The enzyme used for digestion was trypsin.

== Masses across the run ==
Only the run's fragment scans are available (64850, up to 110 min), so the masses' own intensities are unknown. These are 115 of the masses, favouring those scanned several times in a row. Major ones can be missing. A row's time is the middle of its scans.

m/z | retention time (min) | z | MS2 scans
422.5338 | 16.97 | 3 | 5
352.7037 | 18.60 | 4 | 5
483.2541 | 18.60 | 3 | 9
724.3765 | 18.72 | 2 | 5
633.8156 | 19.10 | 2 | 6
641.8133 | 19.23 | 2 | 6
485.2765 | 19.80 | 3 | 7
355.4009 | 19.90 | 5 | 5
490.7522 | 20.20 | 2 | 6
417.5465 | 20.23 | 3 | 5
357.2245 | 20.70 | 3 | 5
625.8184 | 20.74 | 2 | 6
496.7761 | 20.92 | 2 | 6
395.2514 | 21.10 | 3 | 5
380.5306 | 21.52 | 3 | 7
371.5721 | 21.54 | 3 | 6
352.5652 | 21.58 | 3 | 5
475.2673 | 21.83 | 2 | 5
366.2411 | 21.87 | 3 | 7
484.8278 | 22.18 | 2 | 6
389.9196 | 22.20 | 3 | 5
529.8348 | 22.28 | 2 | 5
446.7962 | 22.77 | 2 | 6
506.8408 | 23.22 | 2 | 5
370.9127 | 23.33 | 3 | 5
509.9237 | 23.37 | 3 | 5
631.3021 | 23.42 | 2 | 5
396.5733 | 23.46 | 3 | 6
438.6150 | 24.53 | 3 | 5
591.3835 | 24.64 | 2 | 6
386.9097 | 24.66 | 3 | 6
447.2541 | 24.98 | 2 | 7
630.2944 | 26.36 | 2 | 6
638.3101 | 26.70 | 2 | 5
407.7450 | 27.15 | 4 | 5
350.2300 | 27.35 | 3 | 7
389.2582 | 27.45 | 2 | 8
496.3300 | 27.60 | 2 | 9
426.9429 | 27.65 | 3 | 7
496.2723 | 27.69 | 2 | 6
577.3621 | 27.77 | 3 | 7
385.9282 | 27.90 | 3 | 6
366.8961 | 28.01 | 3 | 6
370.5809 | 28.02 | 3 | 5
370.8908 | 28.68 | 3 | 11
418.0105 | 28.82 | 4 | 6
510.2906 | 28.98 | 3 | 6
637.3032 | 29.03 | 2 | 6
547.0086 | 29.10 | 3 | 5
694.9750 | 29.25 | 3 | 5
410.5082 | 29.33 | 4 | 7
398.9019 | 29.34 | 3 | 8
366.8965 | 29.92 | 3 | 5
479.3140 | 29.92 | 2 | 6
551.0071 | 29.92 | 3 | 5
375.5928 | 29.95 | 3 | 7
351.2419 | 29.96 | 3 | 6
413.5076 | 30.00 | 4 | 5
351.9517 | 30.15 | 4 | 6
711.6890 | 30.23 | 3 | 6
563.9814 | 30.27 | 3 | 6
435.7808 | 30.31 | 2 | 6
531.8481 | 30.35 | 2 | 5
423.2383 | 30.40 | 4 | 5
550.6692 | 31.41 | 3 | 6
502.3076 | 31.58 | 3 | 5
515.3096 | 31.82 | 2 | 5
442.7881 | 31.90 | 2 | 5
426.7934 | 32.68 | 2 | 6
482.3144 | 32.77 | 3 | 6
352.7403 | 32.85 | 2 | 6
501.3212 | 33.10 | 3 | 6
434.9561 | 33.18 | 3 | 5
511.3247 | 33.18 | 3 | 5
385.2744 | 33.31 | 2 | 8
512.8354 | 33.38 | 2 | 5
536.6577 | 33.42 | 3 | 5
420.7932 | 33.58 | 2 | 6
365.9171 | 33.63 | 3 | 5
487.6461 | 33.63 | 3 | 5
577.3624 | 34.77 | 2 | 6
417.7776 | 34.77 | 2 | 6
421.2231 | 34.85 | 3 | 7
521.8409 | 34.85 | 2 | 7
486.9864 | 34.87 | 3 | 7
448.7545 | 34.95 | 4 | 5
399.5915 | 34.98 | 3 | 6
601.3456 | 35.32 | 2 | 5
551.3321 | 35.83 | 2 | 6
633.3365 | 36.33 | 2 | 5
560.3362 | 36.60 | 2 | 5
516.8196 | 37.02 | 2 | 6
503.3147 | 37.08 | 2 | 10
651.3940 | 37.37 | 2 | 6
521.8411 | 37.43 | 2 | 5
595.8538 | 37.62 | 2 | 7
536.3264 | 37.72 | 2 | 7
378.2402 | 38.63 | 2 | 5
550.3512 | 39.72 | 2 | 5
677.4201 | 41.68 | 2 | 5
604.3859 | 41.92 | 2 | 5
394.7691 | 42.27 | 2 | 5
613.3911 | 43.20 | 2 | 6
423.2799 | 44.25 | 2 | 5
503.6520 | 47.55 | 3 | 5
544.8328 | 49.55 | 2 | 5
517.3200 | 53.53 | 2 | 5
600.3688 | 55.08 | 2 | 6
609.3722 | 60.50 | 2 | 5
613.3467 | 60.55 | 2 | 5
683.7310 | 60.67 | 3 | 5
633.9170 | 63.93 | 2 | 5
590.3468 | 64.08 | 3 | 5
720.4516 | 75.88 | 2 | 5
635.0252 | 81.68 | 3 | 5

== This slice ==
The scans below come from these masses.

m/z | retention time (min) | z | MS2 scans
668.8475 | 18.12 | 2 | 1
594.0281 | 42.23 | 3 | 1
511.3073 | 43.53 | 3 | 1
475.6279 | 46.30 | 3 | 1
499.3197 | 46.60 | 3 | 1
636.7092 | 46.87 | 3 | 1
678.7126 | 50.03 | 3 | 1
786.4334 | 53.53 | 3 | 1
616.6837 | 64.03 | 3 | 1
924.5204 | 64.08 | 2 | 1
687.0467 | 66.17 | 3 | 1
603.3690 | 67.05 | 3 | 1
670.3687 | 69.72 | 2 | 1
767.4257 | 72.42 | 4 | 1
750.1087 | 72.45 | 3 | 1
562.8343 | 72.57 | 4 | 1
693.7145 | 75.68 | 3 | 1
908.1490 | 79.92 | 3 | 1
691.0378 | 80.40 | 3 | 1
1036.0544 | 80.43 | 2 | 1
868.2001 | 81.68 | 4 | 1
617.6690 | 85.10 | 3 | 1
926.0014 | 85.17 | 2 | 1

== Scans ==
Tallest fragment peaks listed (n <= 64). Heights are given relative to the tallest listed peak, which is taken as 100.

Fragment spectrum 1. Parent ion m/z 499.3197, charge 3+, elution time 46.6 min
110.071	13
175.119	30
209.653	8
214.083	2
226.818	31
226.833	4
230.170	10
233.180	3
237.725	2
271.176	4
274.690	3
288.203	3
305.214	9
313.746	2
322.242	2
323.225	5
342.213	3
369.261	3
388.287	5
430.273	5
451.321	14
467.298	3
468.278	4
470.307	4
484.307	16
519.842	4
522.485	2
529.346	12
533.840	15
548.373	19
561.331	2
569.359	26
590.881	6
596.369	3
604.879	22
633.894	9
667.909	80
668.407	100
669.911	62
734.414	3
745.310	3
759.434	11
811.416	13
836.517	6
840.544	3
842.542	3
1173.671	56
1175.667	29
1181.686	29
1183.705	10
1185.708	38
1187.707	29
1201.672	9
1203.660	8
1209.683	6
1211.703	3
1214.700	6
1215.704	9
Annotated peaks:
- y1 +R, 175.119
- y2 +L, 288.203
- y4 +AA, 430.273
- y5 +V, 529.346
- y7 +TE, 759.434
- b1++ +[TMTpro]-K[TMTpro], 369.261
- b3++ +TE, 484.307
- b4++ +V, 533.840
- b5++ +A, 569.359
- b6++ +A, 604.879
- y2-NH3, 271.176
- y3-NH3, 342.213
- b6-NH3++, 596.369
- cleaved tag, 305.214
Best candidate: [TMTpro]-K[TMTpro]TEVAALR (near certain)

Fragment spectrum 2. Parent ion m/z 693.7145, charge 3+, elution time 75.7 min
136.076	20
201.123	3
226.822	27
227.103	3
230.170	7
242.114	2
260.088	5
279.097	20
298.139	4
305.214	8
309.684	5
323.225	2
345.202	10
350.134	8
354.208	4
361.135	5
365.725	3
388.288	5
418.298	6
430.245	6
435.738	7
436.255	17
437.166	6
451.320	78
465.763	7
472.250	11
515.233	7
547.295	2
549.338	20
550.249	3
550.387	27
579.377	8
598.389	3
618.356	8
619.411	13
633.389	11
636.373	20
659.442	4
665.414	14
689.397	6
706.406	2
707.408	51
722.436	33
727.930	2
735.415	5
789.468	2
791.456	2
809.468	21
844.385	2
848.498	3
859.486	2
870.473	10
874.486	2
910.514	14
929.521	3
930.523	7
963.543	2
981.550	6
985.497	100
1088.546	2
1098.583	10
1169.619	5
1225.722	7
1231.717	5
Annotated peaks:
- y1 +K[TMTpro], 451.320
- y2 +V, 550.387
- y3 +D, 665.414
- y4 +G, 722.436
- y5 +S, 809.468
- y6 +T, 910.514
- y7 +A, 981.550
- b1 +[TMTpro]-M, 436.255
- b2 +I, 549.338
- b3 +S, 636.373
- b4 +A, 707.408
- b5 +Y, 870.473
- b6 +D, 985.497
- b7 +I, 1098.583
- b8 +A, 1169.619
- y5-H2O, 791.456
- y7-H2O, 963.543
- b3-H2O, 618.356
- b4-H2O, 689.397
- int. IS, 201.123
- int. SGD, 260.088
- int. YD, 279.097
- int. AYD, 350.134
- int. TSGD, 361.135
- int. SAYD, 437.166
- imm. Y, 136.076
- cleaved tag, 305.214
Best candidate: [TMTpro]-MISAYDIATSGDVK[TMTpro] (near certain)

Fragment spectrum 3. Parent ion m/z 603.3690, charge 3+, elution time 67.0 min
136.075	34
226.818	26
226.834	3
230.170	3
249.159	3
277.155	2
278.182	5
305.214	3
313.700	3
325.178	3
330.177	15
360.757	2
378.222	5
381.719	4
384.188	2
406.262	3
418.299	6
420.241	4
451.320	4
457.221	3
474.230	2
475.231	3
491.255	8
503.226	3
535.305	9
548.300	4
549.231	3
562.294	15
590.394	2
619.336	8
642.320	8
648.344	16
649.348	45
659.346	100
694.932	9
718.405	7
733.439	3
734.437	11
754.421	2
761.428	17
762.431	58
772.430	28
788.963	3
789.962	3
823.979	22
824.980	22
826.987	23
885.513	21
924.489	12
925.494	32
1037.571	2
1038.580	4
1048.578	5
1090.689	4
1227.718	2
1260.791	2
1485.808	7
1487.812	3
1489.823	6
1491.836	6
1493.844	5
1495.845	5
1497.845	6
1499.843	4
Annotated peaks:
- y3++ +LK[TMTpro]R, 360.757
- y6 +LQE, 1090.689
- y8 +AV, 1260.791
- y10++ +GA, 694.932
- b1 +[TMTpro]-D, 420.241
- b3 +GA, 548.300
- b4 +A, 619.336
- b5 +V, 718.405
- y2-NH3, 590.394
- cleaved tag, 305.214
Best candidate: [TMTpro]-DGAAVLQELK[TMTpro]R (very likely)
Looks chimeric with: [TMTpro]-TENLYILPASQTR, 3+, precursor 604.01. Ions: y4 491.255, b2 535.305, y5 562.294, b3 649.348, y6 659.346, b4 762.431, y7 772.430, y8 885.513, b5 925.494, b6 1038.580, y9 1048.578

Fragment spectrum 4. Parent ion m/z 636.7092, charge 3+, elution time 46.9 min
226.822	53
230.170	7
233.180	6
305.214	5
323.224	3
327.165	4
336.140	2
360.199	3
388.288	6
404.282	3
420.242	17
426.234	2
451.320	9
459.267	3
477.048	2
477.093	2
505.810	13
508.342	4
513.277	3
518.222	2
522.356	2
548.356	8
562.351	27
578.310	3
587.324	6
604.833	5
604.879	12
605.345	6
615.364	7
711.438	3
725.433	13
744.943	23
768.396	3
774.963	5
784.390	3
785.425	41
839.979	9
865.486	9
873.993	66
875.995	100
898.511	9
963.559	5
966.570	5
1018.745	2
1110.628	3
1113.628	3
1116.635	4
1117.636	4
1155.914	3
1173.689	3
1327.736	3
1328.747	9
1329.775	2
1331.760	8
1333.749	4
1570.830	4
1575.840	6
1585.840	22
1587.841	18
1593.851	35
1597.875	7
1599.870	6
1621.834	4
Annotated peaks:
- y3 +QGR, 360.199
- y4 +V, 459.267
- y6 +GA, 587.324
- y8 +PT, 785.425
- y9 +L, 898.511
- y12++ +GTK[TMTpro], 744.943
- b1 +[TMTpro]-D, 420.242
- b3 +GT, 578.310
- b4++ +K[TMTpro], 505.810
- b5++ +L, 562.351
- b9++, 725.433
- b10++ +V, 774.963
- y5-NH3, 513.277
- y8-NH3, 768.396
- int. PTGA, 327.165
- int. PTGAV, 426.234
- cleaved tag, 305.214
Best candidate: [TMTpro]-DGTK[TMTpro]LPTGAVQGR (near certain)

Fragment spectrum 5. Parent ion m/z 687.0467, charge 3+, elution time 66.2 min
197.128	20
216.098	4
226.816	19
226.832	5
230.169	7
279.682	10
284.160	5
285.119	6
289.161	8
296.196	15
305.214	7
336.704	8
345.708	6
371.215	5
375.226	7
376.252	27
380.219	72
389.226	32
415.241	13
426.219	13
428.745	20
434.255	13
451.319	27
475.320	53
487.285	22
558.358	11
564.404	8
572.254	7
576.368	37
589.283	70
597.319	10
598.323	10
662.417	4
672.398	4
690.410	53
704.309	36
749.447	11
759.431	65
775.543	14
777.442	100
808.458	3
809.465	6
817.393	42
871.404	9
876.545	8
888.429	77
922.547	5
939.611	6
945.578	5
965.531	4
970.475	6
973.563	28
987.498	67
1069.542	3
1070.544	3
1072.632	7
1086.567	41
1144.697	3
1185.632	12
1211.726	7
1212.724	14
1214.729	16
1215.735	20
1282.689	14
Annotated peaks:
- y2 +NR, 289.161
- y3 +H, 426.219
- y4 +Y, 589.283
- y5 +D, 704.309
- y6 +L, 817.393
- y7 +A, 888.429
- y8 +V, 987.498
- y9 +V, 1086.567
- y10 +V, 1185.632
- y11 +P, 1282.689
- b1 +[TMTpro]-A, 376.252
- b2 +V, 475.320
- b3 +T, 576.368
- b4 +N, 690.410
- b5 +S, 777.442
- b7 +PV, 973.563
- b8 +V, 1072.632
- y4-NH3, 572.254
- y7-NH3, 871.404
- y8-NH3, 970.475
- y9-NH3, 1069.542
- b3-H2O, 558.358
- b4-H2O, 672.398
- b5-H2O, 759.431
- a4, 662.417
- a5, 749.447
- int. PV, 197.128
- int. TN, 216.098
- int. SPV, 284.160
- int. PVV, 296.196
- cleaved tag, 305.214
- y9-NH3 M+1, 1070.544
Best candidate: [TMTpro]-AVTNSPVVVALDYHNR (near certain)

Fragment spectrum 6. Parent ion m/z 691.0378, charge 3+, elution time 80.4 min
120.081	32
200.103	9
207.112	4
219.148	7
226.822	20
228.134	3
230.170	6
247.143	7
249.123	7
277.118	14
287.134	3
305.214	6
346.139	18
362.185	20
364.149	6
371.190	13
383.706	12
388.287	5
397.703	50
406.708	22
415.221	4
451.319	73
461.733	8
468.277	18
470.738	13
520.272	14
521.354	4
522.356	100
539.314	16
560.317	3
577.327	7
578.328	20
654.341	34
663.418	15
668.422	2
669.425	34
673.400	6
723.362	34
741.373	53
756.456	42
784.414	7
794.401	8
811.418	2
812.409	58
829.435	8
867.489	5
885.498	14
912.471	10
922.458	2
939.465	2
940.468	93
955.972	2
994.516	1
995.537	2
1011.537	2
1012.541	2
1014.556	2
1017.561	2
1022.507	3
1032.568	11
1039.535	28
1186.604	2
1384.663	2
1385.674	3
Annotated peaks:
- y1 +K[TMTpro], 451.319
- y2 +A, 522.356
- y3 +F, 669.425
- y4 +S, 756.456
- y5 +E, 885.498
- y6 +F, 1032.568
- b1 +[TMTpro]-Y, 468.277
- b2 +A, 539.314
- b3 +D, 654.341
- b4 +S, 741.373
- b5 +A, 812.409
- b6 +Q, 940.468
- b7 +V, 1039.535
- b8 +F, 1186.604
- y5-H2O, 867.489
- y6-H2O, 1014.556
- b4-H2O, 723.362
- b5-H2O, 794.401
- b6-H2O, 922.458
- b7-NH3, 1022.507
- b10-H2O, 1384.663
- a5, 784.414
- a6, 912.471
- a7, 1011.537
- int. AQ, 200.103
- int. VF-CO, 219.148
- int. QV, 228.134
- int. VF, 247.143
- int. FE-CO, 249.123
- int. FE, 277.118
- int. SAQ, 287.134
- int. FES-H2O, 346.139
- int. FES, 364.149
- imm. F, 120.081
- cleaved tag, 305.214
- b10-H2O M+1, 1385.674
Best candidate: [TMTpro]-YADSAQVFESFAK[TMTpro] (near certain)

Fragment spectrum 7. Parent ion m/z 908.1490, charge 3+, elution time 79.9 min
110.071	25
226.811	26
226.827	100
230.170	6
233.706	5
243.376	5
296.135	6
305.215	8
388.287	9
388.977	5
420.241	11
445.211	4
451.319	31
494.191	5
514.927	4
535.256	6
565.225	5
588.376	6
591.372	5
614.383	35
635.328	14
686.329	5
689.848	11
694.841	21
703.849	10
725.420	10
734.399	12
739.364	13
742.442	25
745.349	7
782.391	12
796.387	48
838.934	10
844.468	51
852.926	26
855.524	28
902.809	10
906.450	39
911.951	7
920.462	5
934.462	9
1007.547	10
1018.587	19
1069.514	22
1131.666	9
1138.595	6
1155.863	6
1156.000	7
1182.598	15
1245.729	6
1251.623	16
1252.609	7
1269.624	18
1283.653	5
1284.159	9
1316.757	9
Annotated peaks:
- y1 +K[TMTpro], 451.319
- y2 +Y, 614.383
- y3 +Q, 742.442
- y4 +L, 855.524
- y5 +Y, 1018.587
- y6 +L, 1131.666
- y7 +N, 1245.729
- y8 +A, 1316.757
- b1 +[TMTpro]-D, 420.241
- b3 +SQ, 635.328
- b4 +V, 734.399
- b6 +GD, 906.450
- b7 +Y, 1069.514
- b8 +L, 1182.598
- b9 +S, 1269.624
- b10++ +H, 703.849
- b11++ +A, 739.364
- b12++ +N, 796.387
- b13++ +L, 852.926
- b14++ +Y, 934.462
- y3-NH3, 725.420
- b9-H2O, 1251.623
- b9-NH3, 1252.609
- b10-H2O++, 694.841
- int. SHA, 296.135
- imm. H, 110.071
- cleaved tag, 305.215
Best candidate: [TMTpro]-DSQVGDYLSHANLYLQYK[TMTpro] (near certain)

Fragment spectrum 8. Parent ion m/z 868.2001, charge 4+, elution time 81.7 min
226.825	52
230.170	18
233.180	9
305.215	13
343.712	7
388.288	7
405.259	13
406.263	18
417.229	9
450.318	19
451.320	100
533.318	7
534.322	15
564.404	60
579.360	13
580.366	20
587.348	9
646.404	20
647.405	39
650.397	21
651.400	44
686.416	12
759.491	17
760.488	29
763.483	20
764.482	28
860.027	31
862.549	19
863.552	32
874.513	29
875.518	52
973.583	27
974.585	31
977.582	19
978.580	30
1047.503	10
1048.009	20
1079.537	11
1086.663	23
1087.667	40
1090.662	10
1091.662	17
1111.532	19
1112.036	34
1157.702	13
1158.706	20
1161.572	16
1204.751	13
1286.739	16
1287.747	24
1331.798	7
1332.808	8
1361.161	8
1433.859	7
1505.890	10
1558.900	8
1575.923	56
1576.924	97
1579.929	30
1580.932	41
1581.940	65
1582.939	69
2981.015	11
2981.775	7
Annotated peaks:
- y1 +K[TMTpro], 451.320
- y2 +L, 564.404
- b3 +[TMTpro]-GPQ, 587.348
- b4 +V, 686.416
- b16++, 1047.503
- b17++ +Q, 1111.532
- cleaved tag, 305.215
- b16++ M+1, 1048.009
- b17++ M+1, 1112.036
Best candidate: [TMTpro]-GPQVM[Oxidation]AGYWNRPDETAQVLNDGWLK[TMTpro] (very likely)

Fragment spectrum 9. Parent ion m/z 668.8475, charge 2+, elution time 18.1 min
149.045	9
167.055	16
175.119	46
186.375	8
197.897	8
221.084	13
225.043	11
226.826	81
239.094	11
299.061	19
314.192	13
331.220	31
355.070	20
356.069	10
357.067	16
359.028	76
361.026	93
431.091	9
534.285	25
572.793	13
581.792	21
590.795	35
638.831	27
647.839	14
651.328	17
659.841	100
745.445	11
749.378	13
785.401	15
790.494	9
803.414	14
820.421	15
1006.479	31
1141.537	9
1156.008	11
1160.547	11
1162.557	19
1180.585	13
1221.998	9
Annotated peaks:
- y1 +R, 175.119
- y2 +R, 331.220
- y8, 803.414
- b2 +[TMTpro]-ND, 534.285
- b5 +GAS, 749.378
- b6 +A, 820.421
- b8 +AD, 1006.479
- b9++ +R, 581.792
- y2-NH3, 314.192
- y8-H2O, 785.401
- b9-H2O++, 572.793
- precursor-H2O++, 659.841
Best candidate: [TMTpro]-NDGASAADRR (near certain)

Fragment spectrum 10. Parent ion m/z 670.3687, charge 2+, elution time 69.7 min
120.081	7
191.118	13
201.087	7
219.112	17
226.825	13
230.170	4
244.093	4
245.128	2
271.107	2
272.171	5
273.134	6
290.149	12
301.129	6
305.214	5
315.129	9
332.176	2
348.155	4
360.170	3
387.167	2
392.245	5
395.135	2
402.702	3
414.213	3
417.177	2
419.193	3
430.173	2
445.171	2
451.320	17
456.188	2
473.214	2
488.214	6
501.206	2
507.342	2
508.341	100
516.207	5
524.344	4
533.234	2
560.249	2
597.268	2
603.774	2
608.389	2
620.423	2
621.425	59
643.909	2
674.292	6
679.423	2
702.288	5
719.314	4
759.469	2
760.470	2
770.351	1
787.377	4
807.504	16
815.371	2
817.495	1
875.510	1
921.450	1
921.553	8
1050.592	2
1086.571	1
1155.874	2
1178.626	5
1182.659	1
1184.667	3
Annotated peaks:
- y1 +K[TMTpro], 451.320
- y2 +G, 508.341
- y3 +L, 621.425
- y4 +W, 807.504
- y5 +N, 921.553
- y6 +E, 1050.592
- b2 +AF, 219.112
- b3 +A, 290.149
- b4 +E, 419.193
- b5 +N, 533.234
- b6 +W, 719.314
- b5-NH3, 516.207
- b6-NH3, 702.288
- b7-NH3, 815.371
- a2, 191.118
- int. AE, 201.087
- int. EN, 244.093
- int. NW-CO, 273.134
- int. NW, 301.129
- int. AEN, 315.129
- int. FAE, 348.155
- int. NWL, 414.213
- int. ENW, 430.173
- int. AENW, 501.206
- imm. F, 120.081
- cleaved tag, 305.214
Best candidate: AFAENWLGK[TMTpro] (near certain)

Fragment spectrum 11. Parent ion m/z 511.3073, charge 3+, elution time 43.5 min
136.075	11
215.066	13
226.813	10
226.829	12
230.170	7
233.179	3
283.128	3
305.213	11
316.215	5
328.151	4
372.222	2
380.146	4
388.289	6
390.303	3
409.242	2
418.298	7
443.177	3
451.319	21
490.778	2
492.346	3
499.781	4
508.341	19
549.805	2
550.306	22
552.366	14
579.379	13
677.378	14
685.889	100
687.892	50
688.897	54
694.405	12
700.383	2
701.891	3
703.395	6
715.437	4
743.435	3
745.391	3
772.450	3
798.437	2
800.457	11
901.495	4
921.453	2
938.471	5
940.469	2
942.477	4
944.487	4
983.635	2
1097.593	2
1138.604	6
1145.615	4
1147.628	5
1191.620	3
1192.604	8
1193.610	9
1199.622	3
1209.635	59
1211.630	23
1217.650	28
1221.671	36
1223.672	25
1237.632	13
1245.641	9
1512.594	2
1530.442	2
Annotated peaks:
- y1 +K[TMTpro], 451.319
- y2 +T, 552.366
- y3 +Y, 715.437
- y4 +G, 772.450
- y5 +E, 901.495
- b1 +[TMTpro]-L, 418.298
- b3++ +GR, 316.215
- b5++ +EG, 409.242
- b6++ +Y, 490.778
- y7-NH3, 1097.593
- b4-NH3, 743.435
- b4-NH3++, 372.222
- b5-NH3, 800.457
- a1, 390.303
- imm. Y, 136.075
- cleaved tag, 305.213
Best candidate: [TMTpro]-LGREGYTK[TMTpro] (very likely)

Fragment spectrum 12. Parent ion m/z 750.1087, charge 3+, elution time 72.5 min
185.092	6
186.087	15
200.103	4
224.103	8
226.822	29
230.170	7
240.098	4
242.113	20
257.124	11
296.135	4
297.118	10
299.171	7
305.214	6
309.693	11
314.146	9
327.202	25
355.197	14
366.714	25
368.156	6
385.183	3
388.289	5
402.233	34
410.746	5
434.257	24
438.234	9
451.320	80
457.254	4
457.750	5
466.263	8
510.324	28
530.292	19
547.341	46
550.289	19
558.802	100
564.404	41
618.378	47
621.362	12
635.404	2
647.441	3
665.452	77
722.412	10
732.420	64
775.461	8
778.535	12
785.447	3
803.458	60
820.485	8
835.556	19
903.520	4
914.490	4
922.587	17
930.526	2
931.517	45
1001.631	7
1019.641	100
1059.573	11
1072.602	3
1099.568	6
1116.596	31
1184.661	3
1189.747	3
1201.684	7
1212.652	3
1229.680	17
Annotated peaks:
- y1 +K[TMTpro], 451.320
- y2 +L, 564.404
- y3 +T, 665.452
- y4 +I, 778.535
- y5 +G, 835.556
- y6 +S, 922.587
- y7 +P, 1019.641
- y7++, 510.324
- y9 +GL, 1189.747
- b1 +[TMTpro]-E, 434.257
- b2 +I, 547.341
- b3 +A, 618.378
- b4 +N, 732.420
- b5 +A, 803.458
- b6 +Q, 931.517
- b7 +Q, 1059.573
- b8 +G, 1116.596
- b9 +L, 1229.680
- y3-H2O, 647.441
- y7-H2O, 1001.631
- b5-H2O, 785.447
- b6-NH3, 914.490
- b8-NH3, 1099.568
- b9-NH3, 1212.652
- a5, 775.461
- a6, 903.520
- a9, 1201.684
- int. PS, 185.092
- int. AN, 186.087
- int. AQ, 200.103
- int. PSG-H2O, 224.103
- int. PSG, 242.113
- int. QQ, 257.124
- int. IAN, 299.171
- int. NAQ, 314.146
- int. GLPS, 355.197
- int. ANAQ, 385.183
- cleaved tag, 305.214
Best candidate: [TMTpro]-EIANAQQGLPSGITLK[TMTpro] (near certain)

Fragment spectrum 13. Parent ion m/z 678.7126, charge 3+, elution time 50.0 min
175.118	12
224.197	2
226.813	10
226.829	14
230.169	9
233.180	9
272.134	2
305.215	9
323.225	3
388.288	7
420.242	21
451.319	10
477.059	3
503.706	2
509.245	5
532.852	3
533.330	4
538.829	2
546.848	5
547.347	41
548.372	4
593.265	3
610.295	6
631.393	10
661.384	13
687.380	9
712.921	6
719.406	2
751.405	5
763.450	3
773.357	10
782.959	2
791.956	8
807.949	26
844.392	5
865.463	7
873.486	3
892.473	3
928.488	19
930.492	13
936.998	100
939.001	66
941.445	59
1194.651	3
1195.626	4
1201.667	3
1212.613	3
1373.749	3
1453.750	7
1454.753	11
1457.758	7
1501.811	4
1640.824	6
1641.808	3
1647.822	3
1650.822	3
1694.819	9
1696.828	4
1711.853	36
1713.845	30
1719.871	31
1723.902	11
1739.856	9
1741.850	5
Annotated peaks:
- y1 +R, 175.118
- y4 +GYN, 509.245
- y5 +T, 610.295
- y6 +Y, 773.357
- y7 +A, 844.392
- y8 +P, 941.445
- y9 +K[TMTpro], 1373.749
- y9++, 687.380
- y10 +Q, 1501.811
- y10++, 751.405
- y11++ +L, 807.949
- b1 +[TMTpro]-D, 420.242
- b2 +L, 533.330
- b3 +Q, 661.384
- b4++ +K[TMTpro], 547.347
- b6++ +PA, 631.393
- b7++ +Y, 712.921
- b8++ +T, 763.450
- b9++ +G, 791.956
- b10++ +Y, 873.486
- y2-NH3, 272.134
- y5-NH3, 593.265
- b4-NH3++, 538.829
- b9-H2O++, 782.959
- cleaved tag, 305.215
Best candidate: [TMTpro]-DLQK[TMTpro]PAYTGYNR (near certain)

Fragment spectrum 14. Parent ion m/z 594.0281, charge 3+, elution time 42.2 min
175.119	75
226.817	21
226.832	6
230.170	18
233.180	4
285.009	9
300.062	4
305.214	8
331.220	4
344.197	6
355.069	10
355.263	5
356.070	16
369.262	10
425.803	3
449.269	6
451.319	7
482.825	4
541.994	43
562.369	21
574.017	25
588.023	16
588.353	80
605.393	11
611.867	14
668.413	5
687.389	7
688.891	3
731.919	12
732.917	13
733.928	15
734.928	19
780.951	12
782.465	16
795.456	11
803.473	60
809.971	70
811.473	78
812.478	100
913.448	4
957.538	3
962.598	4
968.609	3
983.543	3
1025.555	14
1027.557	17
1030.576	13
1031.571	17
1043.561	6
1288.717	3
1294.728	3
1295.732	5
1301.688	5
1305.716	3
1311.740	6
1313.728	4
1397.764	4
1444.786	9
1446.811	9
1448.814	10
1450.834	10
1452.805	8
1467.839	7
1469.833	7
Annotated peaks:
- y1 +R, 175.119
- y2 +R, 331.220
- y5 +ELN, 687.389
- y5++, 344.197
- y8 +LNE, 1043.561
- b1++ +[TMTpro]-K[TMTpro], 369.262
- b2++ +L, 425.803
- b3++ +N, 482.825
- b5++ +EE, 611.867
- b6++ +L, 668.413
- y7-NH3, 913.448
- y8-H2O, 1025.555
- precursor-H2O+++, 588.023
- precursor-NH3+++, 588.353
- cleaved tag, 305.214
Best candidate: [TMTpro]-K[TMTpro]LNEELNRR (near certain)

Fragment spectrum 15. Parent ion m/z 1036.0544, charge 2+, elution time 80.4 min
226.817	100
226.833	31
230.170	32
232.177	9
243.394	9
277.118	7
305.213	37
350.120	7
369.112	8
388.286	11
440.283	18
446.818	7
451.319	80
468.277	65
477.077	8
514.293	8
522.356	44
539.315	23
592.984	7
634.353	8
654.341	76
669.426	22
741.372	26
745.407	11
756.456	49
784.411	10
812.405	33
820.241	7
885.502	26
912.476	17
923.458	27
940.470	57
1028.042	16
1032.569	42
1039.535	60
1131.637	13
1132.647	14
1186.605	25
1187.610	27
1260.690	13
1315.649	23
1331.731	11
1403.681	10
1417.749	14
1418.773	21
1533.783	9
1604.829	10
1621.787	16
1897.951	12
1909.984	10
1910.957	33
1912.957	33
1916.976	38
Same neutral mass as scan 6, at another charge and at about the same time. The peaks in common include that scan's b7, b8, y1, y2, y3, y4, y5 and y6.
Annotated peaks:
- y1 +K[TMTpro], 451.319
- y2 +A, 522.356
- y3 +F, 669.426
- y4 +S, 756.456
- y5 +E, 885.502
- y6 +F, 1032.569
- y7 +V, 1131.637
- b1 +[TMTpro]-Y, 468.277
- b2 +A, 539.315
- b3 +D, 654.341
- b4 +S, 741.372
- b5 +A, 812.405
- b6 +Q, 940.470
- b7 +V, 1039.535
- b8 +F, 1186.605
- b9 +E, 1315.649
- a1, 440.283
- a5, 784.411
- a6, 912.476
- int. FE, 277.118
- cleaved tag, 305.213
- y7 M+1, 1132.647
- b8 M+1, 1187.610
Best candidate: [TMTpro]-YADSAQVFESFAK[TMTpro] (near certain)

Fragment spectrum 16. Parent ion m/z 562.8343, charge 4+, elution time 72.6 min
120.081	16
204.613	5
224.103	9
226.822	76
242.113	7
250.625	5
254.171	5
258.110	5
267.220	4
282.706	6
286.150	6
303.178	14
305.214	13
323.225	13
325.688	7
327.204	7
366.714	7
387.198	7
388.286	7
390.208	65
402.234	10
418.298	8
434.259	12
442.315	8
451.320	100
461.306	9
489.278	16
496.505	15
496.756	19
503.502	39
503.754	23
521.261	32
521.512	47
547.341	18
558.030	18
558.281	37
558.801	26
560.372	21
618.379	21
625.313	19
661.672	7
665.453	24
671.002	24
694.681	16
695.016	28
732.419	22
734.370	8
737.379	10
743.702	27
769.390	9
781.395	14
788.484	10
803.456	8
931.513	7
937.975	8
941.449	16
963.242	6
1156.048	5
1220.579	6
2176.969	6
Same neutral mass as scan 12, in a different charge state and at about the same time. Recurring here: scan 12's b1, b2, b3, b4, b5, b6, y1 and y3.
Annotated peaks:
- y1 +K[TMTpro], 451.320
- y2++ +L, 282.706
- y3 +T, 665.453
- b1 +[TMTpro]-E, 434.259
- b2 +I, 547.341
- b3 +A, 618.379
- b4 +N, 732.419
- b5 +A, 803.456
- b6 +Q, 931.513
- int. PSG-H2O, 224.103
- int. PSG, 242.113
- cleaved tag, 305.214
Best candidate: [TMTpro]-EIANAQQGLPSGITLK[TMTpro] (near certain)

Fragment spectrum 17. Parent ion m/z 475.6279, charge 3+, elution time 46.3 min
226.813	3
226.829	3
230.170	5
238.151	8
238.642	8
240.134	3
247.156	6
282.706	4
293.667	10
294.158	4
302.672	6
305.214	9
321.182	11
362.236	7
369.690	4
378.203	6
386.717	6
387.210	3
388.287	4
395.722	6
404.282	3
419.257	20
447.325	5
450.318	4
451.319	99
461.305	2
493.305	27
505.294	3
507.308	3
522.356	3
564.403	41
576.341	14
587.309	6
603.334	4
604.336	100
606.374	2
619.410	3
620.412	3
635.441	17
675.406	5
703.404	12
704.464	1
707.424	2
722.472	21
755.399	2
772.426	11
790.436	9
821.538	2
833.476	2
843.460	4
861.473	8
Annotated peaks:
- y1 +K[TMTpro], 451.319
- y2 +I, 564.403
- y2++, 282.706
- y3 +A, 635.441
- y4 +S, 722.472
- y5 +V, 821.538
- b1 +[TMTpro]-N, 419.257
- b3 +GQ, 604.336
- b4 +V, 703.404
- b5 +S, 790.436
- b6 +A, 861.473
- y4-H2O, 704.464
- b3-NH3, 587.309
- b5-H2O, 772.426
- b6-H2O, 843.460
- a3, 576.341
- a4, 675.406
- a6, 833.476
- cleaved tag, 305.214
Best candidate: [TMTpro]-NGQVSAIK[TMTpro] (near certain)

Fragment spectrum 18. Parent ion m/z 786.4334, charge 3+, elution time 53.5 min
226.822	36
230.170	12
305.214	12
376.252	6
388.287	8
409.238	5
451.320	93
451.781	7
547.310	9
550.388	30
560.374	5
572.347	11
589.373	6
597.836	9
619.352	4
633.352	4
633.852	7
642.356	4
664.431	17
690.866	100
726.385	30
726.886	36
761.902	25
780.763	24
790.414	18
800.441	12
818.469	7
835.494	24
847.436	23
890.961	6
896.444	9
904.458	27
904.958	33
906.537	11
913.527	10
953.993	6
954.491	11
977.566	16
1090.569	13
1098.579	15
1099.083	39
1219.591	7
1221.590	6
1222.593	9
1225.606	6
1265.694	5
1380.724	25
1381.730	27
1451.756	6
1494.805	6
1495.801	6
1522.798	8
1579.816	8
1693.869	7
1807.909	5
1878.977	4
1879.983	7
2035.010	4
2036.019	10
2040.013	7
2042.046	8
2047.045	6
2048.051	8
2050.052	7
Annotated peaks:
- y1 +K[TMTpro], 451.320
- y2 +V, 550.388
- y3 +N, 664.431
- y5 +GN, 835.494
- y6 +A, 906.537
- y7 +A, 977.566
- b1 +[TMTpro]-A, 376.252
- b3 +GR, 589.373
- b5++ +PM, 409.238
- b7++ +IY, 547.310
- b8++ +T, 597.836
- b9 +A, 1265.694
- b9++, 633.352
- b10 +D, 1380.724
- b10++, 690.866
- b11 +A, 1451.756
- b11++, 726.385
- b12 +A, 1522.798
- b12++, 761.902
- b13 +G, 1579.816
- b13++, 790.414
- b14 +N, 1693.869
- b14++, 847.436
- b15 +N, 1807.909
- b15++, 904.458
- b16++ +V, 953.993
- y5-NH3, 818.469
- b3-NH3, 572.347
- b5-NH3, 800.441
- b6-NH3, 913.527
- a12, 1494.805
- precursor-NH3+++, 780.763
- cleaved tag, 305.214
- b11++ M+1, 726.886
- b15++ M+1, 904.958
- b16++ M+1, 954.491
- b10 M+1, 1381.730
- a12 M+1, 1495.801
Best candidate: [TMTpro]-AGRPMIYTADAAGNNVK[TMTpro] (near certain)

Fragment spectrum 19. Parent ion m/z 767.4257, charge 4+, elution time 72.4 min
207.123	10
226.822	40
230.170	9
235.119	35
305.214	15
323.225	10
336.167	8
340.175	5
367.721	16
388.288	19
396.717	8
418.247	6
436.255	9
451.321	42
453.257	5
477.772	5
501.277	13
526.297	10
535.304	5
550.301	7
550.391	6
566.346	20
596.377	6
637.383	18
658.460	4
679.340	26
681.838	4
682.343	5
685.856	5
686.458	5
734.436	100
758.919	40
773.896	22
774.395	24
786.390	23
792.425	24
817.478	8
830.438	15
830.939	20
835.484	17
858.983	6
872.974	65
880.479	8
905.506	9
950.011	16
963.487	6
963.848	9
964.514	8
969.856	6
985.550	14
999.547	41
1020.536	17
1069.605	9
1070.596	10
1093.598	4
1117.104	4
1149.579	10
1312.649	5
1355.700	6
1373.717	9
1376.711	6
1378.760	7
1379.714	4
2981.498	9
Annotated peaks:
- y1 +K[TMTpro], 451.321
- y2 +D, 566.346
- y3 +A, 637.383
- y4 +P, 734.436
- y4++, 367.721
- y5 +T, 835.484
- y5++, 418.247
- y7 +PH, 1069.605
- y7++, 535.304
- b1 +[TMTpro]-M, 436.255
- b2 +N, 550.301
- b3 +E, 679.340
- b4 +L, 792.425
- b5 +L, 905.506
- b6 +D, 1020.536
- b7 +E, 1149.579
- b8 +Y, 1312.649
- b9++ +K[TMTpro], 872.974
- b11++ +PG, 950.011
- b12++ +V, 999.547
- y5-H2O, 817.478
- y6-H2O++, 477.772
- y7-H2O++, 526.297
- int. PH-CO, 207.123
- int. PH, 235.119
- int. PHT, 336.167
- int. YK[TMTpro], 596.377
- cleaved tag, 305.214
Best candidate: [TMTpro]-MNELLDEYK[TMTpro]PGVPHTPADK[TMTpro] (near certain)

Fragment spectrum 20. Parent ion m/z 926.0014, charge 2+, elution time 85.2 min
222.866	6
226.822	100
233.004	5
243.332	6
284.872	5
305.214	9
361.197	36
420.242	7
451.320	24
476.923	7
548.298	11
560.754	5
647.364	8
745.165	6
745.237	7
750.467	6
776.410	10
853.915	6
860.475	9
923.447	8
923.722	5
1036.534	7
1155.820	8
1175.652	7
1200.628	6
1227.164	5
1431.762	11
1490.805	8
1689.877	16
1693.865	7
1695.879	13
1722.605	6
Annotated peaks:
- y2 +WR, 361.197
- y10, 1175.652
- y12 +QQ, 1431.762
- b1 +[TMTpro]-D, 420.242
- b2 +Q, 548.298
- b5 +QAL, 860.475
- b11, 1490.805
- cleaved tag, 305.214
Best candidate: [TMTpro]-DQQALISTLTDWR (very likely)
Looks chimeric with: [TMTpro]-AGDVEM[Oxidation]LQDM[Oxidation]ILSATNEAVK[TMTpro], 3+, precursor 925.82. Ions: y1 451.320, y4 750.467, b5 776.410, b6 923.447, b7 1036.534

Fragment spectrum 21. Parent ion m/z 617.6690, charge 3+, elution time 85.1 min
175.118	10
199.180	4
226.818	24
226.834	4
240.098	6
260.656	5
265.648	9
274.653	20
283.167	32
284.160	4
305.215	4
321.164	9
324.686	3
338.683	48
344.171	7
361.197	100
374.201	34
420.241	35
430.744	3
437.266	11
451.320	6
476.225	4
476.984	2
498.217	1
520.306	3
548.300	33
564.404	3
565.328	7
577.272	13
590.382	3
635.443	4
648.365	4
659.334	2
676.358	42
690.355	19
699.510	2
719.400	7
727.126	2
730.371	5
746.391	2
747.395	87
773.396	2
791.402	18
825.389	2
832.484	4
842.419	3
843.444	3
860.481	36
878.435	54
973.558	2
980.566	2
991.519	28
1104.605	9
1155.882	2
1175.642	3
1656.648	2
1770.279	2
Same neutral mass as scan 20, at another charge and at about the same time. The peaks in common include that scan's b1, b2, b5, y2 and y10.
Annotated peaks:
- y1 +R, 175.118
- y2 +W, 361.197
- y3 +D, 476.225
- y4 +T, 577.272
- y5 +L, 690.355
- y6 +T, 791.402
- y7 +S, 878.435
- y8 +I, 991.519
- y9 +L, 1104.605
- y10 +A, 1175.642
- b1 +[TMTpro]-D, 420.241
- b2 +Q, 548.300
- b3 +Q, 676.358
- b4 +A, 747.395
- b5 +L, 860.481
- b6 +I, 973.558
- y2-NH3, 344.171
- y6-H2O, 773.396
- b3-NH3, 659.334
- b4-NH3, 730.371
- b5-NH3, 843.444
- a2, 520.306
- a3, 648.365
- a4, 719.400
- a5, 832.484
- cleaved tag, 305.215
Best candidate: [TMTpro]-DQQALISTLTDWR (near certain)

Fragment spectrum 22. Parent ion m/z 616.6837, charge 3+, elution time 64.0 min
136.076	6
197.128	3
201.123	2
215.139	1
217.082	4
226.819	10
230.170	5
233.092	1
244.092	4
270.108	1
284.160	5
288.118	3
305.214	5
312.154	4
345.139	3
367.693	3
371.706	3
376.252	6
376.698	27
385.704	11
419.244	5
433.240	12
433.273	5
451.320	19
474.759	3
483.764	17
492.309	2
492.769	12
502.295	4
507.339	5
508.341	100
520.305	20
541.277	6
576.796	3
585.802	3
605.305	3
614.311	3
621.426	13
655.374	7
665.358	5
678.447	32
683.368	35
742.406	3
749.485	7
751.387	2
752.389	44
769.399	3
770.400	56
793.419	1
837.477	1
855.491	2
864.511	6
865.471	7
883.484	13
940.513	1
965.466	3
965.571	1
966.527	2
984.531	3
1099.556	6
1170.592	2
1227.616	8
Annotated peaks:
- y1 +K[TMTpro], 451.320
- y2 +G, 508.341
- y3 +L, 621.426
- y4 +G, 678.447
- y5 +A, 749.485
- y6 +D, 864.511
- b1 +[TMTpro]-A, 376.252
- b2 +G, 433.273
- b3 +S, 520.305
- b4 +Y, 683.368
- b5 +S, 770.400
- b6 +L, 883.484
- b7 +T, 984.531
- b8 +D, 1099.556
- b9 +A, 1170.592
- b10 +G, 1227.616
- b3-H2O, 502.295
- b4-H2O, 665.358
- b5-H2O, 752.389
- b6-H2O, 865.471
- b7-H2O, 966.527
- a3, 492.309
- a4, 655.374
- a5, 742.406
- a6, 855.491
- int. LT-H2O, 197.128
- int. SL, 201.123
- int. LT, 215.139
- int. TD, 217.082
- int. DAG, 244.092
- int. TDA-H2O, 270.108
- int. TDA, 288.118
- int. TDAG, 345.139
- imm. Y, 136.076
- cleaved tag, 305.214
Best candidate: [TMTpro]-AGSYSLTDAGLGK[TMTpro] (near certain)

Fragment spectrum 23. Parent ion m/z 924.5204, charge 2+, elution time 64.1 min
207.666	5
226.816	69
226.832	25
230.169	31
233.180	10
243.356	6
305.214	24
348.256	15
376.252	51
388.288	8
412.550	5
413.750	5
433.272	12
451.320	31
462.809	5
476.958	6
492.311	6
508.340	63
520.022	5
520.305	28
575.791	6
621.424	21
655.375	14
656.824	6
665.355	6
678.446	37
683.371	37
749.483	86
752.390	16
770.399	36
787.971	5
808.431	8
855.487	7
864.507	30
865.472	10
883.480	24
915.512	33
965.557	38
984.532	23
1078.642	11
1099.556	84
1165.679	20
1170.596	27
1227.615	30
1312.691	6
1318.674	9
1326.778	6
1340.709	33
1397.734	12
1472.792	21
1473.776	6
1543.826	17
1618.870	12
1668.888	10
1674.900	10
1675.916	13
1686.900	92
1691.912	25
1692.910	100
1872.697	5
The same neutral mass as scan 22, in a different charge state and at about the same time. Recurring here: that scan's b9, b10, y1, y2, y3, y4, y5 and y6.
Annotated peaks:
- y1 +K[TMTpro], 451.320
- y2 +G, 508.340
- y3 +L, 621.424
- y4 +G, 678.446
- y5 +A, 749.483
- y6 +D, 864.507
- y7 +T, 965.557
- y8 +L, 1078.642
- y9 +S, 1165.679
- y12 +GSY, 1472.792
- b1 +[TMTpro]-A, 376.252
- b2 +G, 433.272
- b3 +S, 520.305
- b4 +Y, 683.371
- b5 +S, 770.399
- b6 +L, 883.480
- b7 +T, 984.532
- b8 +D, 1099.556
- b9 +A, 1170.596
- b10 +G, 1227.615
- b11 +L, 1340.709
- b12 +G, 1397.734
- b4-H2O, 665.355
- b5-H2O, 752.390
- b6-H2O, 865.472
- a1, 348.256
- a3, 492.311
- a4, 655.375
- a6, 855.487
- precursor-H2O++, 915.512
- cleaved tag, 305.214
Best candidate: [TMTpro]-AGSYSLTDAGLGK[TMTpro] (near certain)

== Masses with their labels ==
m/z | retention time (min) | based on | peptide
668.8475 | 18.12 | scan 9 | [TMTpro]-NDGASAADRR
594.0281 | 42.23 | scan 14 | [TMTpro]-K[TMTpro]LNEELNRR
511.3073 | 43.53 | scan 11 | [TMTpro]-LGREGYTK[TMTpro]
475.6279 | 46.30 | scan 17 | [TMTpro]-NGQVSAIK[TMTpro]
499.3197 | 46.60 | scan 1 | [TMTpro]-K[TMTpro]TEVAALR
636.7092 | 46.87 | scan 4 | [TMTpro]-DGTK[TMTpro]LPTGAVQGR
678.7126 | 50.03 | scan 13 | [TMTpro]-DLQK[TMTpro]PAYTGYNR
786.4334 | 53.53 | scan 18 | [TMTpro]-AGRPMIYTADAAGNNVK[TMTpro]
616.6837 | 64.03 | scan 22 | [TMTpro]-AGSYSLTDAGLGK[TMTpro]
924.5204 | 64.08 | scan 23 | [TMTpro]-AGSYSLTDAGLGK[TMTpro]
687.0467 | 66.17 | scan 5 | [TMTpro]-AVTNSPVVVALDYHNR
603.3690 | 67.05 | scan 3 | [TMTpro]-DGAAVLQELK[TMTpro]R
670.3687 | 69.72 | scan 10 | AFAENWLGK[TMTpro]
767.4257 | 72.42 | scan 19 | [TMTpro]-MNELLDEYK[TMTpro]PGVPHTPADK[TMTpro]
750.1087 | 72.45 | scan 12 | [TMTpro]-EIANAQQGLPSGITLK[TMTpro]
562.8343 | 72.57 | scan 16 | [TMTpro]-EIANAQQGLPSGITLK[TMTpro]
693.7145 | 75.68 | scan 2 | [TMTpro]-MISAYDIATSGDVK[TMTpro]
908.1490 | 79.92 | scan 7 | [TMTpro]-DSQVGDYLSHANLYLQYK[TMTpro]
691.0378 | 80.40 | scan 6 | [TMTpro]-YADSAQVFESFAK[TMTpro]
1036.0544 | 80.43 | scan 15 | [TMTpro]-YADSAQVFESFAK[TMTpro]
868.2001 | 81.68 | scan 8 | [TMTpro]-GPQVM[Oxidation]AGYWNRPDETAQVLNDGWLK[TMTpro]
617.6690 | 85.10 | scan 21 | [TMTpro]-DQQALISTLTDWR
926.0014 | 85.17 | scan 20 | [TMTpro]-DQQALISTLTDWR